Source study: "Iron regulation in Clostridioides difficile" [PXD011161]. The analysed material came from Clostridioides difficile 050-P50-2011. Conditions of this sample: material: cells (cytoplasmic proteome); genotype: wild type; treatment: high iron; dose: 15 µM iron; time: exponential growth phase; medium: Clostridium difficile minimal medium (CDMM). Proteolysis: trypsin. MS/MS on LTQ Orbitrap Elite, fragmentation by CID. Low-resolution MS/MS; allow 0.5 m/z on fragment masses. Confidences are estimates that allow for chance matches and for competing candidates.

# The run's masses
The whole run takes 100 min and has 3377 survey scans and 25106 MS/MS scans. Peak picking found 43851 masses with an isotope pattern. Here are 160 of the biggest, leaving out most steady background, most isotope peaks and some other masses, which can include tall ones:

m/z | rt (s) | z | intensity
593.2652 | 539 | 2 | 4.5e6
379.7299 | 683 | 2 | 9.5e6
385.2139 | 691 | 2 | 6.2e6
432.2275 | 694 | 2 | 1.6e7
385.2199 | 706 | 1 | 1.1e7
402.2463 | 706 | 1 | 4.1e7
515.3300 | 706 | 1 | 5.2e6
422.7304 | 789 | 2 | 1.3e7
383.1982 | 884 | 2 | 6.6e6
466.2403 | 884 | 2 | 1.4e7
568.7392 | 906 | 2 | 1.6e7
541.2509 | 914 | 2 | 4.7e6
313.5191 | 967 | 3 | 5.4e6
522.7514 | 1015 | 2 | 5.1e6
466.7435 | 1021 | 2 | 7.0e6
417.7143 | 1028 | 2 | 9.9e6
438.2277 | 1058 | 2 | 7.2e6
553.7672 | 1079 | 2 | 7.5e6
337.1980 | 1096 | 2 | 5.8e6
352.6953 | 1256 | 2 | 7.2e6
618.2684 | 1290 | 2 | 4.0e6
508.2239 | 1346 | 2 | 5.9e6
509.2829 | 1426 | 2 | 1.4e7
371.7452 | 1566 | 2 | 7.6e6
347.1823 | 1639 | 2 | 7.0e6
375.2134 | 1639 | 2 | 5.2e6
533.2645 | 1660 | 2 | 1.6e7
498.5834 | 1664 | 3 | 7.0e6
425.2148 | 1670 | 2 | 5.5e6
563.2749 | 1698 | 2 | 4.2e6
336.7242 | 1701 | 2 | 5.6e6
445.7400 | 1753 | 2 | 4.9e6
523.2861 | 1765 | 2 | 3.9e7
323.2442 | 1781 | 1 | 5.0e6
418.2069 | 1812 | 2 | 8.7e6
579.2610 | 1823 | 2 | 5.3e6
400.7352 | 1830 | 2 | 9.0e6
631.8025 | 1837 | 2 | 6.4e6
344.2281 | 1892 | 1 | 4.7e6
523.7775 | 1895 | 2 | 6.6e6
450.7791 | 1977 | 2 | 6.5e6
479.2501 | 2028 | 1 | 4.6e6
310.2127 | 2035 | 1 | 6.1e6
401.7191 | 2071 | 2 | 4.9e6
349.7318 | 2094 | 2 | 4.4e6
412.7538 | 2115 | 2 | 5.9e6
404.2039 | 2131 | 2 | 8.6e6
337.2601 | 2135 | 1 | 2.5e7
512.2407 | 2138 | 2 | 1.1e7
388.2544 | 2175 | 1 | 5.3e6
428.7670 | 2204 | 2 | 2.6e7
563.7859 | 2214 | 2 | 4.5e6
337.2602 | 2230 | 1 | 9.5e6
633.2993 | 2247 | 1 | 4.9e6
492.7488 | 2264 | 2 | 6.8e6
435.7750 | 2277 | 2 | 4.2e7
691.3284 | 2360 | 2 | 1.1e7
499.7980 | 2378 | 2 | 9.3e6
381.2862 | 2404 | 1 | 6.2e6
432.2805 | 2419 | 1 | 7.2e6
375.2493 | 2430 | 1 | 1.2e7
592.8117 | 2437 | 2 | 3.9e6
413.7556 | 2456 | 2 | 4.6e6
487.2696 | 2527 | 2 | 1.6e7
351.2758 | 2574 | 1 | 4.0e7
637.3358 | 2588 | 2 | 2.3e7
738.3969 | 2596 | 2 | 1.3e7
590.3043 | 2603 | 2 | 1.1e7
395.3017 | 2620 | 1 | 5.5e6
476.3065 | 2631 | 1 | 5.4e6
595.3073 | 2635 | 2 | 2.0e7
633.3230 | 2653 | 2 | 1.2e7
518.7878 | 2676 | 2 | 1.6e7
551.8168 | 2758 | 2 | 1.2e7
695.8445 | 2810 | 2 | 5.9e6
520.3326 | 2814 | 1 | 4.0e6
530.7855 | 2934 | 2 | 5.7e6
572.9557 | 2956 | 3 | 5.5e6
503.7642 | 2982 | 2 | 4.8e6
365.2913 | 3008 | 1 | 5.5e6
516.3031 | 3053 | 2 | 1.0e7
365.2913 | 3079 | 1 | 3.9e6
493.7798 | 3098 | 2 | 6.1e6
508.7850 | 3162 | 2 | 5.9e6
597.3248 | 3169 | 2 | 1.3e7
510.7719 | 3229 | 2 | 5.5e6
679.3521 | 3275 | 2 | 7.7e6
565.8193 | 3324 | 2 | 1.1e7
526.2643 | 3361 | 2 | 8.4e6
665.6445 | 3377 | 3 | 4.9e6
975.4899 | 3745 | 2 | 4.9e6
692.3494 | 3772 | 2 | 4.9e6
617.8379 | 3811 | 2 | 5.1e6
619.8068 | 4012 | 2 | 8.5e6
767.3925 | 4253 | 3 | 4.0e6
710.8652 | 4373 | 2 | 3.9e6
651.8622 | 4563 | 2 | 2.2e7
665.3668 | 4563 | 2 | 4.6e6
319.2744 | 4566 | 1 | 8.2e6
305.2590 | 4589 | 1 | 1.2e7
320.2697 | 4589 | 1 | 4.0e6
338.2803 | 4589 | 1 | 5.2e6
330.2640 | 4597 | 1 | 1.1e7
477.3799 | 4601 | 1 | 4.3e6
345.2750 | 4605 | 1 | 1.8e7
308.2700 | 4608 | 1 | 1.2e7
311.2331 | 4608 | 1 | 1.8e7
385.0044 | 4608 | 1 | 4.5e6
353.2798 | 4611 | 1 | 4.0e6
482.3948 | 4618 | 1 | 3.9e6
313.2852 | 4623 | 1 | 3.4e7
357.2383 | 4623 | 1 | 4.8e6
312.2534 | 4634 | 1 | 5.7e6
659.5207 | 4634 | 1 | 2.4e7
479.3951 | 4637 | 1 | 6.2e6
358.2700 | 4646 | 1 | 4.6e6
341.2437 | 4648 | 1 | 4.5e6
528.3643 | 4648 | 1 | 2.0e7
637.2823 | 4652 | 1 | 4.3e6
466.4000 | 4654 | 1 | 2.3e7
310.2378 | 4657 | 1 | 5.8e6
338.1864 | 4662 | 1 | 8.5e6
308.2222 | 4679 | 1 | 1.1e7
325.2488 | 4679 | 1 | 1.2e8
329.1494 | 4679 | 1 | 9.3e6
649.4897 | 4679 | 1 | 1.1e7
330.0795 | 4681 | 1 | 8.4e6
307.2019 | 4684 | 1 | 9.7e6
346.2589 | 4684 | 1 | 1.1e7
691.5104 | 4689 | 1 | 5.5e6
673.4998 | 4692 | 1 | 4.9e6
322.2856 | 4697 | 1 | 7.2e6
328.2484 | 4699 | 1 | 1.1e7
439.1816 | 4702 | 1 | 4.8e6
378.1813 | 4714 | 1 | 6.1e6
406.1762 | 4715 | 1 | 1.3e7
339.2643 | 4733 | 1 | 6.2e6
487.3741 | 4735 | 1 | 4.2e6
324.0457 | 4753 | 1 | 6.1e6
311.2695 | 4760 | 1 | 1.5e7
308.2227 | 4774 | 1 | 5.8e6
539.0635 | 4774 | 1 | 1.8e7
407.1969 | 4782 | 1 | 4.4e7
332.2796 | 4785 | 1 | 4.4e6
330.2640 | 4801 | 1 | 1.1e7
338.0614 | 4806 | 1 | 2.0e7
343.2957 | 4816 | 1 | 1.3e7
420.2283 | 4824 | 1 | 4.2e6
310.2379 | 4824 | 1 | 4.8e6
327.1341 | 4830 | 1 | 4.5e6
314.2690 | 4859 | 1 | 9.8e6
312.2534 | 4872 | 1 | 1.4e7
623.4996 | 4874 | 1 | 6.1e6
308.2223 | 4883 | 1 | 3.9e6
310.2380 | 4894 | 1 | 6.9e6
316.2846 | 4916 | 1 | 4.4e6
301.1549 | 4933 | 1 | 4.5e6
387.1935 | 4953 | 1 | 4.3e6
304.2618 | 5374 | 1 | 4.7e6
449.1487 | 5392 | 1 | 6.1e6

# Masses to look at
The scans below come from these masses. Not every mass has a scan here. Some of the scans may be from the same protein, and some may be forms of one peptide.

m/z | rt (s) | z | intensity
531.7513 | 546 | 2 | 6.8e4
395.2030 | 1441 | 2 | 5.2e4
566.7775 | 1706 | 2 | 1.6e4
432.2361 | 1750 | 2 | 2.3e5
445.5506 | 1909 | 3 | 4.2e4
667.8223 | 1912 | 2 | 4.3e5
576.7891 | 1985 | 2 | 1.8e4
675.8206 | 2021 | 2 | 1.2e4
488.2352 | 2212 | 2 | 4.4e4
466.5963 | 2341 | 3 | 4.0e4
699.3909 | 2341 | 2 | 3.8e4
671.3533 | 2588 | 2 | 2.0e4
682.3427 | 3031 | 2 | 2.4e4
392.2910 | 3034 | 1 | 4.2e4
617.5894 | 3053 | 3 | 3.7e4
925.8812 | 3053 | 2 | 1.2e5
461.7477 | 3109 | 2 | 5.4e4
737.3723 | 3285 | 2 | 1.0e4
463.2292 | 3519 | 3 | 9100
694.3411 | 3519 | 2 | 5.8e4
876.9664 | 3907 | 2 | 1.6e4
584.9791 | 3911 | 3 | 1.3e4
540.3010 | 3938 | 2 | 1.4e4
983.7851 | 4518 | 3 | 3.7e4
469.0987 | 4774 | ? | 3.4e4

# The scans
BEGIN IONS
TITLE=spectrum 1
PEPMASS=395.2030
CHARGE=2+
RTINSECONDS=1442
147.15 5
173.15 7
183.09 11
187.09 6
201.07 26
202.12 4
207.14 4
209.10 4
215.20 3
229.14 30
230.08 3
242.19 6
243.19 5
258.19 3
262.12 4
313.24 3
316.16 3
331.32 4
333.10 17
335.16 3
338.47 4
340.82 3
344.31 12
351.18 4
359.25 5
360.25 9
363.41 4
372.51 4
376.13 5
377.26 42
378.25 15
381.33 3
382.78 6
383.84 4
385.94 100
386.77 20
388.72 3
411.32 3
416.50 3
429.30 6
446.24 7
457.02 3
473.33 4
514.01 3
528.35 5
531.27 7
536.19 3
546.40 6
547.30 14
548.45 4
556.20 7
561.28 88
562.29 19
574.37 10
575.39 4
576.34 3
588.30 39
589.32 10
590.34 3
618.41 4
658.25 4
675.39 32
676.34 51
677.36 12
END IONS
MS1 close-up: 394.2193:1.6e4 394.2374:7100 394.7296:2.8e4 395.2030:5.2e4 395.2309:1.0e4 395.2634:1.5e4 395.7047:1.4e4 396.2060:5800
Best match: VEDLADK
P(correct): 0.95
Other contenders: n/a
Source protein: HTH cro/C1-type domain-containing protein (BN1096_1080004, A0A068ZVP5)
Matched peaks:
147.15,y1
201.07,a2
229.14,b2
262.12,y2
333.10,y3
344.31,b3
385.94,precursor-H2O++
446.24,y4
528.35,b5
561.28,y5
562.29,y5 iso1

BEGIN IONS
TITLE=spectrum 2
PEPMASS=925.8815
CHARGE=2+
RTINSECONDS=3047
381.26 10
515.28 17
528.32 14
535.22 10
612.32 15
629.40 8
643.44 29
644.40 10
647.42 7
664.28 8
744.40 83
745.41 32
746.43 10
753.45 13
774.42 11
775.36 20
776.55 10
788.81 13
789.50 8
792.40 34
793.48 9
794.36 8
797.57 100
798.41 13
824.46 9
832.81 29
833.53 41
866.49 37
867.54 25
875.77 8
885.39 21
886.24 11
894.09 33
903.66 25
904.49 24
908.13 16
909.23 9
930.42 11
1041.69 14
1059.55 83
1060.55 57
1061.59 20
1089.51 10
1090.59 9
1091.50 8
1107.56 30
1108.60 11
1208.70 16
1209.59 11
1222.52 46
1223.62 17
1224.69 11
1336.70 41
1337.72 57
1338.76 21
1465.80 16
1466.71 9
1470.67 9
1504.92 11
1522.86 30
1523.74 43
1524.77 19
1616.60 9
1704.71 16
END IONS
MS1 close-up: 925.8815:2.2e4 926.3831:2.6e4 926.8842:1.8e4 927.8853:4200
Best match: DAAAGENYEWTDM(+15.99)YAK
P(correct): 0.99
Other contenders: n/a
Source protein: Rubrerythrin (rbr, Q18A24)
Matched peaks:
381.26,y3
515.28,b6
528.32,y4
612.32,b7-NH3
629.40,b7
643.44,y5
644.40,y5 iso1
744.40,y6
745.41,y6 iso1
774.42,b8-H2O
775.36,b8-NH3
776.55,b8-NH3 iso1
792.40,b8
793.48,b8 iso1
797.57,y13++
930.42,y7
1059.55,y8
1060.55,y8 iso1
1089.51,b10-H2O
1090.59,b10-H2O iso1
1107.56,b10
1108.60,b10 iso1
1208.70,b11
1209.59,b11 iso1
1222.52,y9
1223.62,y9 iso1
1336.70,y10
1465.80,y11
1466.71,y11 iso1
1470.67,b13
1522.86,y12
1616.60,b14-NH3
1704.71,b15

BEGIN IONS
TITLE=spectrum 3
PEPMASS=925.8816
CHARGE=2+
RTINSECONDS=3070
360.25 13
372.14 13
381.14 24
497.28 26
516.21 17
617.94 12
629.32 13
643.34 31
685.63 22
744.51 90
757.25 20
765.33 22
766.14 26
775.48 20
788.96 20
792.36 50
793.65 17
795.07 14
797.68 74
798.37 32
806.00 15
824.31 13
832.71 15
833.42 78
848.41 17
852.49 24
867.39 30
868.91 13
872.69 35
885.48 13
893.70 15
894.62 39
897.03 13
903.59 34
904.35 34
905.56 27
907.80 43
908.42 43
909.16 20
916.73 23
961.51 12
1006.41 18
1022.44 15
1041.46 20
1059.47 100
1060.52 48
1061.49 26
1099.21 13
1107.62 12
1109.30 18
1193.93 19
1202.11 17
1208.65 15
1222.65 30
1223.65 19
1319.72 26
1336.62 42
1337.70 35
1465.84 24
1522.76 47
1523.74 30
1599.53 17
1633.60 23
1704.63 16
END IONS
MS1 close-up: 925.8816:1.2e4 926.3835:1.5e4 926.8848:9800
Same precursor as scan 2 and at about the same time. The peaks in common include that scan's y3, y5, y6, y8, y9, y10, y12 and y13++.
Best match: DAAAGENYEWTDM(+15.99)YAK
P(correct): 0.99
Other contenders: n/a
Source protein: Rubrerythrin (rbr, Q18A24)
Matched peaks:
381.14,y3
497.28,b6-H2O
629.32,b7
643.34,y5
744.51,y6
792.36,b8
797.68,y13++
1041.46,y8-H2O
1059.47,y8
1060.52,y8 iso1
1107.62,b10
1208.65,b11
1222.65,y9
1223.65,y9 iso1
1336.62,y10
1337.70,y10 iso1
1522.76,y12
1523.74,y12 iso1
1633.60,b14
1704.63,b15

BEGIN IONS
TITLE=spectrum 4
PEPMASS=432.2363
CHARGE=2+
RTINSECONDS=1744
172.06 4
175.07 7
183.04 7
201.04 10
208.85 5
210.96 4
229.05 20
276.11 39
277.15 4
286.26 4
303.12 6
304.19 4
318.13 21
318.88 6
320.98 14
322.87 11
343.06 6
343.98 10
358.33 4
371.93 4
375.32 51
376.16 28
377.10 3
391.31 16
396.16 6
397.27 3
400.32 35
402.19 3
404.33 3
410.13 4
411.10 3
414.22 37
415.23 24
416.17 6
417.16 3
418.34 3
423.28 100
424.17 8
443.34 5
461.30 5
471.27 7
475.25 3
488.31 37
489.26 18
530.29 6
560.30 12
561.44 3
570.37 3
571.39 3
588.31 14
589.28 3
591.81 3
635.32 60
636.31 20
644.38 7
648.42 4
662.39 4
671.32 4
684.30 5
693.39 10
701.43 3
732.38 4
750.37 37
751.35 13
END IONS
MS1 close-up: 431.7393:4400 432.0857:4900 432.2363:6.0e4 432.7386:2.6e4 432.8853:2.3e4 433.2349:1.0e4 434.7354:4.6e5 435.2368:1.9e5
Best match: IDM(+15.99)LVTR
P(correct): 0.99
Other contenders: n/a
Source protein: Membrane protein (SAMEA1710456_02753, A0AAX3H3I9)
Matched peaks:
175.07,y1
201.04,a2
229.05,b2
276.11,y2
318.13,y5++
375.32,y3
376.16,b3
377.10,b3 iso1
423.28,precursor-H2O++
488.31,y4
489.26,b4
560.30,a5
570.37,b5-H2O
588.31,b5
589.28,b5 iso1
635.32,y5
636.31,y5 iso1
671.32,b6-H2O
732.38,y6-H2O
750.37,y6
751.35,y6 iso1

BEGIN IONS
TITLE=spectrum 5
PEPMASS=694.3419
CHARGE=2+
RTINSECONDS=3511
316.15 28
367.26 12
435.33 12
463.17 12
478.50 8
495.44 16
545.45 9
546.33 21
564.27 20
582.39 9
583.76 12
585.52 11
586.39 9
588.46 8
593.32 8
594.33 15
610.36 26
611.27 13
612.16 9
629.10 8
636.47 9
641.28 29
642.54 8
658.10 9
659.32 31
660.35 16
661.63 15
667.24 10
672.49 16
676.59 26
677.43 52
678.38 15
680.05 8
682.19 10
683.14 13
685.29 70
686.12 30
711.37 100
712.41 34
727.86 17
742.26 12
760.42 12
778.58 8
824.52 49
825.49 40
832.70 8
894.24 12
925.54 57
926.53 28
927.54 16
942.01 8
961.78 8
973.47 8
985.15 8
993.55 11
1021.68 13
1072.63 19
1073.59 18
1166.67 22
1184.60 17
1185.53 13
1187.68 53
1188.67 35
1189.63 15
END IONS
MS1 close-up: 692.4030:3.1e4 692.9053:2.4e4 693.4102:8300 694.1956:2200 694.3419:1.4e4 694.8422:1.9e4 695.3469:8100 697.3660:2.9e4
Best match: SIDFTLTDQYGK
P(correct): 0.99
Other contenders: n/a
Source protein: Cytochrome C assembly protein (CD630_30100, Q184J9)
Matched peaks:
316.15,b3
367.26,y3
435.33,a4
463.17,b4 or y8++
495.44,y4
546.33,b5-H2O
564.27,b5
593.32,y5-NH3
594.33,y10++
610.36,y5
611.27,y5 iso1
659.32,b6-H2O
660.35,b6-H2O iso1
677.43,b6
678.38,b6 iso1
685.29,precursor-H2O++
711.37,y6
712.41,y6 iso1
760.42,b7-H2O
778.58,b7
824.52,y7
925.54,y8
926.53,y8 iso1
993.55,a9
1021.68,b9
1072.63,y9
1166.67,b10-H2O
1184.60,b10
1185.53,b10 iso1
1187.68,y10
1188.67,y10 iso1

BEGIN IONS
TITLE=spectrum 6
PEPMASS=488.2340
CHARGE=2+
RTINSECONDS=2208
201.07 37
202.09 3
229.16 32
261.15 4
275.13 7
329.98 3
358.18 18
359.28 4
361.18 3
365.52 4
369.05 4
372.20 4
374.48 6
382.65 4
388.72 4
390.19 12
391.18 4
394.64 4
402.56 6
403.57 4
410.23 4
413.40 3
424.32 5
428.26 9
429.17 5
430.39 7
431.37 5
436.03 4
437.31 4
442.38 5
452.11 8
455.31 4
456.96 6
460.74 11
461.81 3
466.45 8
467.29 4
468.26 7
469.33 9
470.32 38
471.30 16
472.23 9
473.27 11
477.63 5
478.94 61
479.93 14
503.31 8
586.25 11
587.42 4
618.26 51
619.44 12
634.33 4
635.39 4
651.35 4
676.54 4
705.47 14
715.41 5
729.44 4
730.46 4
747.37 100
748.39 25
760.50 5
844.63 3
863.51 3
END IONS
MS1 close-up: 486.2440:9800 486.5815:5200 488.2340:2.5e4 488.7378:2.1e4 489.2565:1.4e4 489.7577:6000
Best match: DLEDIENK
P(correct): 0.99
Other contenders: n/a
Source protein: Membrane protein (SAMEA1402399_02257, A0AB74QC27)
Matched peaks:
201.07,a2
229.16,b2
261.15,y2
358.18,b3
359.28,b3 iso1
372.20,y3-H2O
390.19,y3
391.18,y3 iso1
473.27,b4
478.94,precursor-H2O++
503.31,y4
586.25,b5
587.42,b5 iso1
618.26,y5
619.44,y5 iso1
715.41,b6
729.44,y6-H2O
747.37,y6
748.39,y6 iso1

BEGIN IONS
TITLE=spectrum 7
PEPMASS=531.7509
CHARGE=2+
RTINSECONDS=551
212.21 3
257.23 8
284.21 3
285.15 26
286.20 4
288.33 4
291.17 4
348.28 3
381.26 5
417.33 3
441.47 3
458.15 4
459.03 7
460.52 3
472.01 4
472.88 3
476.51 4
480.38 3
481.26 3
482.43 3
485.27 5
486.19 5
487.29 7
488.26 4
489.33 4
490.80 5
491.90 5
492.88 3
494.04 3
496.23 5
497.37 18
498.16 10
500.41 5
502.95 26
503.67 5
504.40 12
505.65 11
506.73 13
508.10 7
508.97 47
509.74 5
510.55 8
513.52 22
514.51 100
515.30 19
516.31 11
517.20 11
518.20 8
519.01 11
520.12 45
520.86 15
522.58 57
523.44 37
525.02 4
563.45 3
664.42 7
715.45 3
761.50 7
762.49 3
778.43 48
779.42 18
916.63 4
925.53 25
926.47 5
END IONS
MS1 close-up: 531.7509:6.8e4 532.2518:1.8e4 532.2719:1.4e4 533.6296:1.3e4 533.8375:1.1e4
Best match: HFNTSQNSK
P(correct): 0.99
Other contenders: n/a
Source protein: Cytochrome C assembly protein (CD630_30100, Q184J9)
Matched peaks:
257.23,a2
285.15,b2
348.28,y3
381.26,b3-H2O
500.41,b4
522.58,precursor-H2O++
563.45,y5
664.42,y6
715.45,b6
761.50,y7-NH3
762.49,y7-NH3 iso1
778.43,y7
779.42,y7 iso1
916.63,b8
925.53,y8
926.47,y8 iso1

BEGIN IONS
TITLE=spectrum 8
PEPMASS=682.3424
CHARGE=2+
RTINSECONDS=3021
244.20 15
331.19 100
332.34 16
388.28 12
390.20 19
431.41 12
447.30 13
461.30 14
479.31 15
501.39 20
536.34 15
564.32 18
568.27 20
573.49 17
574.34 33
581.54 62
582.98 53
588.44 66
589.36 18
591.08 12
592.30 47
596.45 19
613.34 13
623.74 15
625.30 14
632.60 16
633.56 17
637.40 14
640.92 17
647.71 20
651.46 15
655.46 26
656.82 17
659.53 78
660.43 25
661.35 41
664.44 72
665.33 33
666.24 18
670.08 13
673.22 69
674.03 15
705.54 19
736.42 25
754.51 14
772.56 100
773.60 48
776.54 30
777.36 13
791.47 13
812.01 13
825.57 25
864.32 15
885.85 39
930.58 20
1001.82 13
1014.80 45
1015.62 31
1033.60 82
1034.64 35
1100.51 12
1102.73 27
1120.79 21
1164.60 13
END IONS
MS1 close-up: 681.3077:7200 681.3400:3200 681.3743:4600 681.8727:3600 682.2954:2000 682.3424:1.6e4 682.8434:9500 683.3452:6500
Best match: SDM(+15.99)EIIASLGSPK
P(correct): 0.99
Other contenders: n/a
Source protein: Membrane protein (SAMEA1402399_02257, A0AB74QC27)
Matched peaks:
244.20,y2
331.19,y3
388.28,y4
461.30,b4-H2O
479.31,b4
501.39,y5
564.32,a5
574.34,b5-H2O
581.54,y11++
588.44,y6
589.36,y6 iso1
592.30,b5
659.53,y7
660.43,y7 iso1
673.22,precursor-H2O++
705.54,b6
772.56,y8
773.60,y8 iso1
776.54,b7
777.36,b7 iso1
885.85,y9
1014.80,y10
1015.62,y10 iso1
1033.60,b10
1034.64,b10 iso1
1102.73,b11-H2O
1120.79,b11

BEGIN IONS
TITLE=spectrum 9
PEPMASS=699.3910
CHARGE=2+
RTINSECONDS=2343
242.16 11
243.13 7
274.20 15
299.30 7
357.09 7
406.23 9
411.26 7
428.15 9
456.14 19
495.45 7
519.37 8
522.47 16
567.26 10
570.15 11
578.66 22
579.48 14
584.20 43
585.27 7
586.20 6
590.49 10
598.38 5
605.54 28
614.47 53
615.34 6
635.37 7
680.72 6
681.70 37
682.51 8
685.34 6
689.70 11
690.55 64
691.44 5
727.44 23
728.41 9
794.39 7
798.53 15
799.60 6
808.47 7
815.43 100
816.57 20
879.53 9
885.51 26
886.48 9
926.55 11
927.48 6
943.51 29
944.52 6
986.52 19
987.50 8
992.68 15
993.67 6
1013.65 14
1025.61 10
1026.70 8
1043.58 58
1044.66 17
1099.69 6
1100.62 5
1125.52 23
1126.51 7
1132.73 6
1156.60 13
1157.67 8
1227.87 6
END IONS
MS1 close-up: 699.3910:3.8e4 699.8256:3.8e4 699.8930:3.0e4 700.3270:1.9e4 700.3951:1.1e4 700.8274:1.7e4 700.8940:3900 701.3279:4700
Best match: GIALGTSAHALGTTK
P(correct): 0.99
Other contenders: n/a
Source protein: Transporter, LrgB family (yohK, A0AB74QCM2)
Matched peaks:
242.16,b3
406.23,y4
495.45,b6-H2O
519.37,y5
522.47,y11++
590.49,y6
605.54,y13-H2O++
614.47,y13++
690.55,precursor-H2O++
727.44,y7
728.41,y7 iso1
798.53,y8
799.60,y8 iso1
808.47,b9
879.53,b10
885.51,y9
886.48,y9 iso1
986.52,y10
987.50,y10 iso1
992.68,b11
993.67,b11 iso1
1025.61,y11-H2O
1043.58,y11
1044.66,y11 iso1
1132.73,b13-H2O
1156.60,y12
1157.67,y12 iso1

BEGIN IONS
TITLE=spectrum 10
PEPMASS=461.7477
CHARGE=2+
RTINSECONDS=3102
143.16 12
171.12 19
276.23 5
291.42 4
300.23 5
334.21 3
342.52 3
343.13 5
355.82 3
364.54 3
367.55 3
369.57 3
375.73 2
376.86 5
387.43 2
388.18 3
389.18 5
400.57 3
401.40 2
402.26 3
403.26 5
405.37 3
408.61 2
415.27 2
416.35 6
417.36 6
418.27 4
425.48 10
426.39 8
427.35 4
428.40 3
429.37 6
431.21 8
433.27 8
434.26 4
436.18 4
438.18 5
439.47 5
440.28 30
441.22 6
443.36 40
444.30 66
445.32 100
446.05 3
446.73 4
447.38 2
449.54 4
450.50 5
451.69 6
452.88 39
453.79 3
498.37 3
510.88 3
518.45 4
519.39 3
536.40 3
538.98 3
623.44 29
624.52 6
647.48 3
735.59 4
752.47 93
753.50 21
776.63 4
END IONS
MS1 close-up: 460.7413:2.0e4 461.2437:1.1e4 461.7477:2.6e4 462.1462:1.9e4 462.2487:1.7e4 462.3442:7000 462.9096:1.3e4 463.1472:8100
Best match: GIESFIEK
P(correct): 0.99
Other contenders: n/a
Source protein: Membrane protein (SAMEA1710456_02753, A0AAX3H3I9)
Matched peaks:
143.16,a2
171.12,b2
276.23,y2
300.23,b3
389.18,y3
452.88,precursor-H2O++
518.45,y4-H2O
536.40,y4
623.44,y5
624.52,y5 iso1
647.48,b6
752.47,y6
753.50,y6 iso1

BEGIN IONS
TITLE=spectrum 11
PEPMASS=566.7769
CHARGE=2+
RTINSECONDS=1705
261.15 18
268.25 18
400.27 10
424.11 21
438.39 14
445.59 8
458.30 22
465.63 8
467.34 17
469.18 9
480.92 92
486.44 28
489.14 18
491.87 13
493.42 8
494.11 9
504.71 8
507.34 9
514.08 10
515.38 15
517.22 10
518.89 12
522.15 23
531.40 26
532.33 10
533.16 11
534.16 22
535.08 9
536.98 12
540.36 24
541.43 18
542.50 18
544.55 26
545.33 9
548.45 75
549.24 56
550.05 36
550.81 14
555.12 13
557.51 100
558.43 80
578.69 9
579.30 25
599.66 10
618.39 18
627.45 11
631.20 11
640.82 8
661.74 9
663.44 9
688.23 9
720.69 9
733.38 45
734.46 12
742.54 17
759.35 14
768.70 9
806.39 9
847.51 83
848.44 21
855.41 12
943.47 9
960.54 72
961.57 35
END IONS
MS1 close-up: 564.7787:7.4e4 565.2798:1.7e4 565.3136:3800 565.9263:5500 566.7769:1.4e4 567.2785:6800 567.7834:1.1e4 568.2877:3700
Best match: ATLNDEDLNK
P(correct): 0.99
Other contenders: n/a
Source protein: Membrane protein (SAMEA1402399_02257, A0AB74QC27)
Matched peaks:
261.15,y2
268.25,b3-H2O
400.27,b4
480.92,y8++
515.38,b5
531.40,y9++
557.51,precursor-H2O++
618.39,y5
733.38,y6
734.46,y6 iso1
759.35,b7
847.51,y7
848.44,y7 iso1
855.41,b8-NH3
943.47,y8-NH3
960.54,y8
961.57,y8 iso1

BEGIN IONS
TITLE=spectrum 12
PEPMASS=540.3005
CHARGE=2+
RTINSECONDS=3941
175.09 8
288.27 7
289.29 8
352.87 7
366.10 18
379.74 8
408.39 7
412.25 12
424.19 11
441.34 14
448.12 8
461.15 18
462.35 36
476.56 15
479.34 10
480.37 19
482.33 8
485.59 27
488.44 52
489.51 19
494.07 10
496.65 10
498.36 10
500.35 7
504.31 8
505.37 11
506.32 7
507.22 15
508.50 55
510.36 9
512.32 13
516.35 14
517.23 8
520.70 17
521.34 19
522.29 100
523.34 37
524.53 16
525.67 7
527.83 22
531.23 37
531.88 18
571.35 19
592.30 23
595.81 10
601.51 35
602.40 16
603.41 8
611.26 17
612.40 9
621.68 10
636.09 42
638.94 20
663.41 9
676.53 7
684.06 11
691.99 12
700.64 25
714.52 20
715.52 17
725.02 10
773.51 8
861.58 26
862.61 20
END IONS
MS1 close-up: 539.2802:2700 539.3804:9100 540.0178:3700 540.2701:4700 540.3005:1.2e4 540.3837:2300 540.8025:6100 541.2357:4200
Best match: M(+15.99)AM(+15.99)LLSLLR
P(correct): 0.99
Other contenders: n/a
Source protein: Multidrug export protein MepA (KRQ00_002873, A0A9P3TUJ5)
Matched peaks:
175.09,y1
288.27,y2
366.10,b3
461.15,b4-H2O
479.34,b4
488.44,y4
489.51,y4 iso1
531.23,precursor-H2O++
592.30,b5
601.51,y5
602.40,y5 iso1
714.52,y6
861.58,y7

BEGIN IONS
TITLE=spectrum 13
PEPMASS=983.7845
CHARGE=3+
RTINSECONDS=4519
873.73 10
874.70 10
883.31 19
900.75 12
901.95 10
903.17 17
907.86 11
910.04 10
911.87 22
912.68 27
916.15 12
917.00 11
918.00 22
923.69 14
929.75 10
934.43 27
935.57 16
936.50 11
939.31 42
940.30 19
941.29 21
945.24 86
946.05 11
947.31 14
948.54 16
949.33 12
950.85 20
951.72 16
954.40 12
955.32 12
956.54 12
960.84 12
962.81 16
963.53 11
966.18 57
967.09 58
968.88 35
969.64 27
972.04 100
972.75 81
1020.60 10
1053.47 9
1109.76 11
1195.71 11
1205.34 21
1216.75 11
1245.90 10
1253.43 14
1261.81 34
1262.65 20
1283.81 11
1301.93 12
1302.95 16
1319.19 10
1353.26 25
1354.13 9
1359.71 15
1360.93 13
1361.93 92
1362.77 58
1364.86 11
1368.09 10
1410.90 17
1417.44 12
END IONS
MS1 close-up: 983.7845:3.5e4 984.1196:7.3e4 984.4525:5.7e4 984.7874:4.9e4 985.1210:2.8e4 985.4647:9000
Best match: none found

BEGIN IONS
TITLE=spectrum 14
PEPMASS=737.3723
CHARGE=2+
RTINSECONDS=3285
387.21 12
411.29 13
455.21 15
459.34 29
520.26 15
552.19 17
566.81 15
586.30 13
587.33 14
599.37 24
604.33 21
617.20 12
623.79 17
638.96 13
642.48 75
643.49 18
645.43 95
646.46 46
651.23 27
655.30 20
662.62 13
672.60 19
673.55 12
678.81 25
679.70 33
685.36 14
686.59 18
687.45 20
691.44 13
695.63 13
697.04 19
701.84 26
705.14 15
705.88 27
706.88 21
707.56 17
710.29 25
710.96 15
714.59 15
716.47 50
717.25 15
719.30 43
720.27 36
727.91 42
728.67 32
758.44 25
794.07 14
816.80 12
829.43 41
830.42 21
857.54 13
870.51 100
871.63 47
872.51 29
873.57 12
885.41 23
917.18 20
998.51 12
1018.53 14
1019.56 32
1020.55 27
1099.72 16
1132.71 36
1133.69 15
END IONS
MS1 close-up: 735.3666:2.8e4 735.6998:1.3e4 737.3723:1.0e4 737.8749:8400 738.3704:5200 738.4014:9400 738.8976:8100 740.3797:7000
Best match: DPELM(+15.99)NISVNGLR
P(correct): 0.80
Other contenders: n/a
Source protein: Multidrug export protein MepA (KRQ00_002873, A0A9P3TUJ5), if the peptide is right
Matched peaks:
455.21,b4
459.34,y4
645.43,y6
646.46,y6 iso1
716.47,b6
727.91,precursor-H2O++
758.44,y7
829.43,b7
830.42,b7 iso1
872.51,y8
873.57,y8 iso1
998.51,b9-NH3
1019.56,y9
1132.71,y10
1133.69,y10 iso1

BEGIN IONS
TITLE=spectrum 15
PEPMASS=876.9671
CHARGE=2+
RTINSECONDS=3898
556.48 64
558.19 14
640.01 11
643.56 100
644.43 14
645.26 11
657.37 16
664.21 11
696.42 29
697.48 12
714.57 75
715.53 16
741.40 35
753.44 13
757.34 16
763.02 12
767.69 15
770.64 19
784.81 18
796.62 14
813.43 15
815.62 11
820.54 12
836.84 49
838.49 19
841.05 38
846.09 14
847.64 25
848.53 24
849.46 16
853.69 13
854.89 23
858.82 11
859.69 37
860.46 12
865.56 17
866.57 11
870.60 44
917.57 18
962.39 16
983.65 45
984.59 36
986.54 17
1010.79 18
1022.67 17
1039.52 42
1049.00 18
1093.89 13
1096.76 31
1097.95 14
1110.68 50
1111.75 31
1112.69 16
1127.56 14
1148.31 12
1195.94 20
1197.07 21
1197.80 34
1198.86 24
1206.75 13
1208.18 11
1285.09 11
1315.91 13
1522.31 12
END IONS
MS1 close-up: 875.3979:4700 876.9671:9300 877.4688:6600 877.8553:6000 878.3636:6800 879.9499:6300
Best match: NNDDVVILGVASPNLGR
P(correct): 0.99
Other contenders: n/a
Source protein: Cytochrome C assembly protein (CD630_30100, Q184J9)
Matched peaks:
556.48,y5
643.56,y6
644.43,y6 iso1
657.37,b6
714.57,y7
715.53,y7 iso1
753.44,b7-NH3
770.64,b7
796.62,y8-NH3
865.56,b8-H2O
870.60,y9
983.65,y10
984.59,y10 iso1
1022.67,b10-NH3
1096.76,y11
1097.95,y11 iso1
1110.68,b11
1111.75,b11 iso1
1195.94,y12
1197.80,b12
1198.86,b12 iso1

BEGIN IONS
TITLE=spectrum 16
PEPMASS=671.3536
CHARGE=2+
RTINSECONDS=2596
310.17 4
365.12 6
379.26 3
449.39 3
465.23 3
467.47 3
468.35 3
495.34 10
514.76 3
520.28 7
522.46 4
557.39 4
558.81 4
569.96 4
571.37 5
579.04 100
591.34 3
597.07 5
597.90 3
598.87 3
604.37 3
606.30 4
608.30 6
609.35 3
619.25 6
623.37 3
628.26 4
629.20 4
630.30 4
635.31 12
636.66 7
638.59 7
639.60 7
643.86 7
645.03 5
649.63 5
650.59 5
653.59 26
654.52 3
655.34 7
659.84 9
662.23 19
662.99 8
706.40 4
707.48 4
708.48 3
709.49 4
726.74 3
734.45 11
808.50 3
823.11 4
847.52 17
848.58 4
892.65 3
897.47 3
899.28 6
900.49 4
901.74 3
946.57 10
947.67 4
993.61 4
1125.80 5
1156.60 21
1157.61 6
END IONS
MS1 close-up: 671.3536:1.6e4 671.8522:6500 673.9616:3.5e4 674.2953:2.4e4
Best match: NAPIVLVDGNSDK
P(correct): 0.99
Other contenders: n/a
Source protein: Cell wall binding protein cwp12 (cwp12, Q183N1)
Matched peaks:
379.26,b4-NH3
467.47,a5
495.34,b5
520.28,y5
579.04,y11++
591.34,b6-NH3
608.30,b6
635.31,y6
662.23,precursor-H2O++
734.45,y7
847.52,y8
848.58,y8 iso1
946.57,y9
947.67,y9 iso1
993.61,b10
1156.60,y11
1157.61,y11 iso1

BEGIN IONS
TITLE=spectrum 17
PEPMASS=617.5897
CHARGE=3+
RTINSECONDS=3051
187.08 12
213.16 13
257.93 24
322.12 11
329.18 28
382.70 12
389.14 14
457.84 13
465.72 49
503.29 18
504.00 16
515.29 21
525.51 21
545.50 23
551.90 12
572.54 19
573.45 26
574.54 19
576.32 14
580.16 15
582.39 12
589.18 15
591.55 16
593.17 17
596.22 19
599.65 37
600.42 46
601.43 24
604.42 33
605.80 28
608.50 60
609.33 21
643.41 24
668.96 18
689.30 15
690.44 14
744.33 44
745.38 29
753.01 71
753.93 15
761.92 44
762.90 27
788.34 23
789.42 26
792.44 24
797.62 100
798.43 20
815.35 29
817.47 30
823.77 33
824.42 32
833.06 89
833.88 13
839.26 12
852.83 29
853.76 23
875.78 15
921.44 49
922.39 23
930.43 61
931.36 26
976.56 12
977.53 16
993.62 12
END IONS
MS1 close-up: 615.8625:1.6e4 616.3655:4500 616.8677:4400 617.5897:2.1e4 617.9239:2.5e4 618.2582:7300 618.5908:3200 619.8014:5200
The same neutral mass as scan 2, in a different charge state and at about the same time. Shared peaks include scan 2's b6, b8, y5, y6, y7 and y13++.
Best match: DAAAGENYEWTDM(+15.99)YAK
P(correct): 0.99
Other contenders: n/a
Source protein: Rubrerythrin (rbr, Q18A24)
Matched peaks:
187.08,b2
329.18,b4
465.72,y7++
515.29,b6
643.41,y5
668.96,y10++
744.33,y6
761.92,y12++
792.44,b8
797.62,y13++
817.47,b14++
833.06,y14++
852.83,b15++
921.44,b9
922.39,b9 iso1
930.43,y7
931.36,y7 iso1

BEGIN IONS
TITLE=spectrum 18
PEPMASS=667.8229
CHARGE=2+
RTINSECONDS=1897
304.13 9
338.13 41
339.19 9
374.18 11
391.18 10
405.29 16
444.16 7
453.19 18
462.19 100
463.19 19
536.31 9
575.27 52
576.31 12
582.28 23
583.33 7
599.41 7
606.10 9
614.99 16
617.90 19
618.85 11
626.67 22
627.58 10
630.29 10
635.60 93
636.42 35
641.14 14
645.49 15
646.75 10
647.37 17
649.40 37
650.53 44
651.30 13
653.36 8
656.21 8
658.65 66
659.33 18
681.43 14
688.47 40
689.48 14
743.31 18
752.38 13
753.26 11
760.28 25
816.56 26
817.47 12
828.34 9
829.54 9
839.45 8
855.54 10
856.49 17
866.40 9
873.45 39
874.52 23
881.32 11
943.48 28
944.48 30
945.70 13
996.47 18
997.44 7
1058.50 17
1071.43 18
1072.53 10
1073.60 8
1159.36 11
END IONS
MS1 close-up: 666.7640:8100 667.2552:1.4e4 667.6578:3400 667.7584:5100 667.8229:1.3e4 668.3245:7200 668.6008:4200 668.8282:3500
Best match: M(+15.99)ENQQLLGTER
P(correct): 0.99
Other contenders: n/a
Source protein: Multidrug export protein MepA (KRQ00_002873, A0A9P3TUJ5)
Matched peaks:
304.13,y2
391.18,b3
405.29,y3
444.16,y4-H2O
462.19,y4
463.19,y4 iso1
575.27,y5
576.31,y5 iso1
658.65,precursor-H2O++
688.47,y6
689.48,y6 iso1
743.31,b6-NH3
760.28,b6
816.56,y7
817.47,y7 iso1
873.45,b7
874.52,b7 iso1
944.48,y8
1058.50,y9

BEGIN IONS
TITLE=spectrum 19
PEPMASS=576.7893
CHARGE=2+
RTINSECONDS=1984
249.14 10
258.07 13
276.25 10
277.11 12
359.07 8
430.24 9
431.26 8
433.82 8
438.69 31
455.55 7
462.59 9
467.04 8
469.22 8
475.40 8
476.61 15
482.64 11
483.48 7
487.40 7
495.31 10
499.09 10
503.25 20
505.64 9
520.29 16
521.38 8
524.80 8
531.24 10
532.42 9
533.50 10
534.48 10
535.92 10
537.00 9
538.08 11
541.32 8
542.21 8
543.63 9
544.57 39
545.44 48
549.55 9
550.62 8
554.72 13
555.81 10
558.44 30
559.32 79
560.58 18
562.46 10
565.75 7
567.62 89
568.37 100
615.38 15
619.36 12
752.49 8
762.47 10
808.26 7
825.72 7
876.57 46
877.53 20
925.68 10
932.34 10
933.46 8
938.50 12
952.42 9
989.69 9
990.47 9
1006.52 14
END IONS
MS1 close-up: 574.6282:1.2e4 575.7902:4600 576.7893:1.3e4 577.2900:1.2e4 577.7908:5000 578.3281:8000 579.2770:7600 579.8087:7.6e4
Best match: FENM(+15.99)GAQLVK
P(correct): 0.98
Other contenders: n/a
Source protein: Chaperonin GroEL (groEL, Q9KKF0)
Matched peaks:
249.14,a2
277.11,b2
438.69,y8++
469.22,y4-H2O
487.40,y4
503.25,y9++
520.29,b4-H2O
538.08,b4
541.32,y5-NH3
558.44,y5
567.62,precursor-H2O++
615.38,y6
762.47,y7
876.57,y8
877.53,y8 iso1
1006.52,b9

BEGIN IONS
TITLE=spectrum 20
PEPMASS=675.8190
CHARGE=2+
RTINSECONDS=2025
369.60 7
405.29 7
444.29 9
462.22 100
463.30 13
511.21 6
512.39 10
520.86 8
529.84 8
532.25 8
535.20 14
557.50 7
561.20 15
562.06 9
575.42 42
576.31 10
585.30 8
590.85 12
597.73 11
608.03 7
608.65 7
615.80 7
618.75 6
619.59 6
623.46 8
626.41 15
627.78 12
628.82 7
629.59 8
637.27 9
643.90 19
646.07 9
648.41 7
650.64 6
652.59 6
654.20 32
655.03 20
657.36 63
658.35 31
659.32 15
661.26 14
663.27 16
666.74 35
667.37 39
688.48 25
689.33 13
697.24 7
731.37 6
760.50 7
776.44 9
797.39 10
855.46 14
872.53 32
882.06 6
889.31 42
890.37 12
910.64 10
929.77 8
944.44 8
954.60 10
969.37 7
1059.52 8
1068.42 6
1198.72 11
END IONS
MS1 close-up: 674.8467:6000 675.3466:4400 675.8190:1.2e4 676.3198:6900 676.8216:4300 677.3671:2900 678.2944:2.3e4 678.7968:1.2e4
Against scan 18, the neutral mass is about 15.99 Da heavier. Recurring here: scan 18's y3, y4, y5, y6 and y8. Shifted by that mass: scan 18's b6 to 776.44, b7 to 889.31.
Best match: M(+31.99)ENQQLLGTER
P(correct): 0.85
Other contenders: n/a
Source protein: Multidrug export protein MepA (KRQ00_002873, A0A9P3TUJ5)
Matched peaks:
405.29,y3
444.29,y4-H2O
462.22,y4
463.30,y4 iso1
529.84,y9++
535.20,b4
575.42,y5
576.31,y5 iso1
663.27,b5
666.74,precursor-H2O++
688.48,y6
689.33,y6 iso1
776.44,b6
889.31,b7
890.37,b7 iso1
944.44,y8

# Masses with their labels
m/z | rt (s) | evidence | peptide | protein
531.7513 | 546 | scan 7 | HFNTSQNSK | Cytochrome C assembly protein (Q184J9)
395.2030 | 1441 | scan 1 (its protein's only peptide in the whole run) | VEDLADK | HTH cro/C1-type domain-containing protein (A0A068ZVP5) (rests on one peptide)
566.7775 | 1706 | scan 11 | ATLNDEDLNK | Membrane protein (A0AB74QC27)
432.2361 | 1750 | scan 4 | IDM(+15.99)LVTR | Membrane protein (A0AAX3H3I9)
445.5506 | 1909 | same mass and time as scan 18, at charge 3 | M(+15.99)ENQQLLGTER | Multidrug export protein MepA (A0A9P3TUJ5)
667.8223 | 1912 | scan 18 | M(+15.99)ENQQLLGTER | Multidrug export protein MepA (A0A9P3TUJ5)
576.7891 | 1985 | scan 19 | FENM(+15.99)GAQLVK | groEL
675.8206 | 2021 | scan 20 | M(+31.99)ENQQLLGTER | Multidrug export protein MepA (A0A9P3TUJ5)
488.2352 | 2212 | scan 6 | DLEDIENK | Membrane protein (A0AB74QC27)
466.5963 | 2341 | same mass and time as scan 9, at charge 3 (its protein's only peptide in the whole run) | GIALGTSAHALGTTK | yohK (rests on one peptide)
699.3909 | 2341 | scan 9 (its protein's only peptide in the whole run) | GIALGTSAHALGTTK | yohK (rests on one peptide)
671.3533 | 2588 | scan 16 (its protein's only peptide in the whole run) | NAPIVLVDGNSDK | cwp12 (rests on one peptide)
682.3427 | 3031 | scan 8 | SDM(+15.99)EIIASLGSPK | Membrane protein (A0AB74QC27)
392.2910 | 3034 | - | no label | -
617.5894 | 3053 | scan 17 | DAAAGENYEWTDM(+15.99)YAK | rbr
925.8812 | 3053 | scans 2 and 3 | DAAAGENYEWTDM(+15.99)YAK | rbr
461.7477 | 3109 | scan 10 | GIESFIEK | Membrane protein (A0AAX3H3I9)
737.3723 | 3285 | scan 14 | DPELM(+15.99)NISVNGLR (uncertain) | Multidrug export protein MepA (A0A9P3TUJ5), if the peptide is right
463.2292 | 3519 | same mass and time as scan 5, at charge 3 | SIDFTLTDQYGK | Cytochrome C assembly protein (Q184J9)
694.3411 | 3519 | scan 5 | SIDFTLTDQYGK | Cytochrome C assembly protein (Q184J9)
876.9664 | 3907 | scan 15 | NNDDVVILGVASPNLGR | Cytochrome C assembly protein (Q184J9)
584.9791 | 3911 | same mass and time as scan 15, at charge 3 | NNDDVVILGVASPNLGR | Cytochrome C assembly protein (Q184J9)
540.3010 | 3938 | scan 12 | M(+15.99)AM(+15.99)LLSLLR | Multidrug export protein MepA (A0A9P3TUJ5)
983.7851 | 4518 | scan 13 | no label | -
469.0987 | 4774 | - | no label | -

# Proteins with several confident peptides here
- Scans 4 and 10: 2 peptides of Membrane protein (SAMEA1710456_02753, A0AAX3H3I9). These scans cover residues 145-151 and 323-330 of its 385 residues.
- Scans 5, 7 and 15: 3 peptides of Cytochrome C assembly protein (CD630_30100, Q184J9). These scans cover residues 231-239, 285-296 and 337-353 of its 425 residues.
- Scans 6, 8 and 11: 3 peptides of Membrane protein (SAMEA1402399_02257, A0AB74QC27). These scans cover residues 45-57, 291-300 and 354-361 of its 368 residues.
- Scans 12, 18 and 20: 2 peptides of Multidrug export protein MepA (KRQ00_002873, A0A9P3TUJ5). These scans cover residues 1-11 and 389-397 of its 463 residues. Scan 14 may belong here too.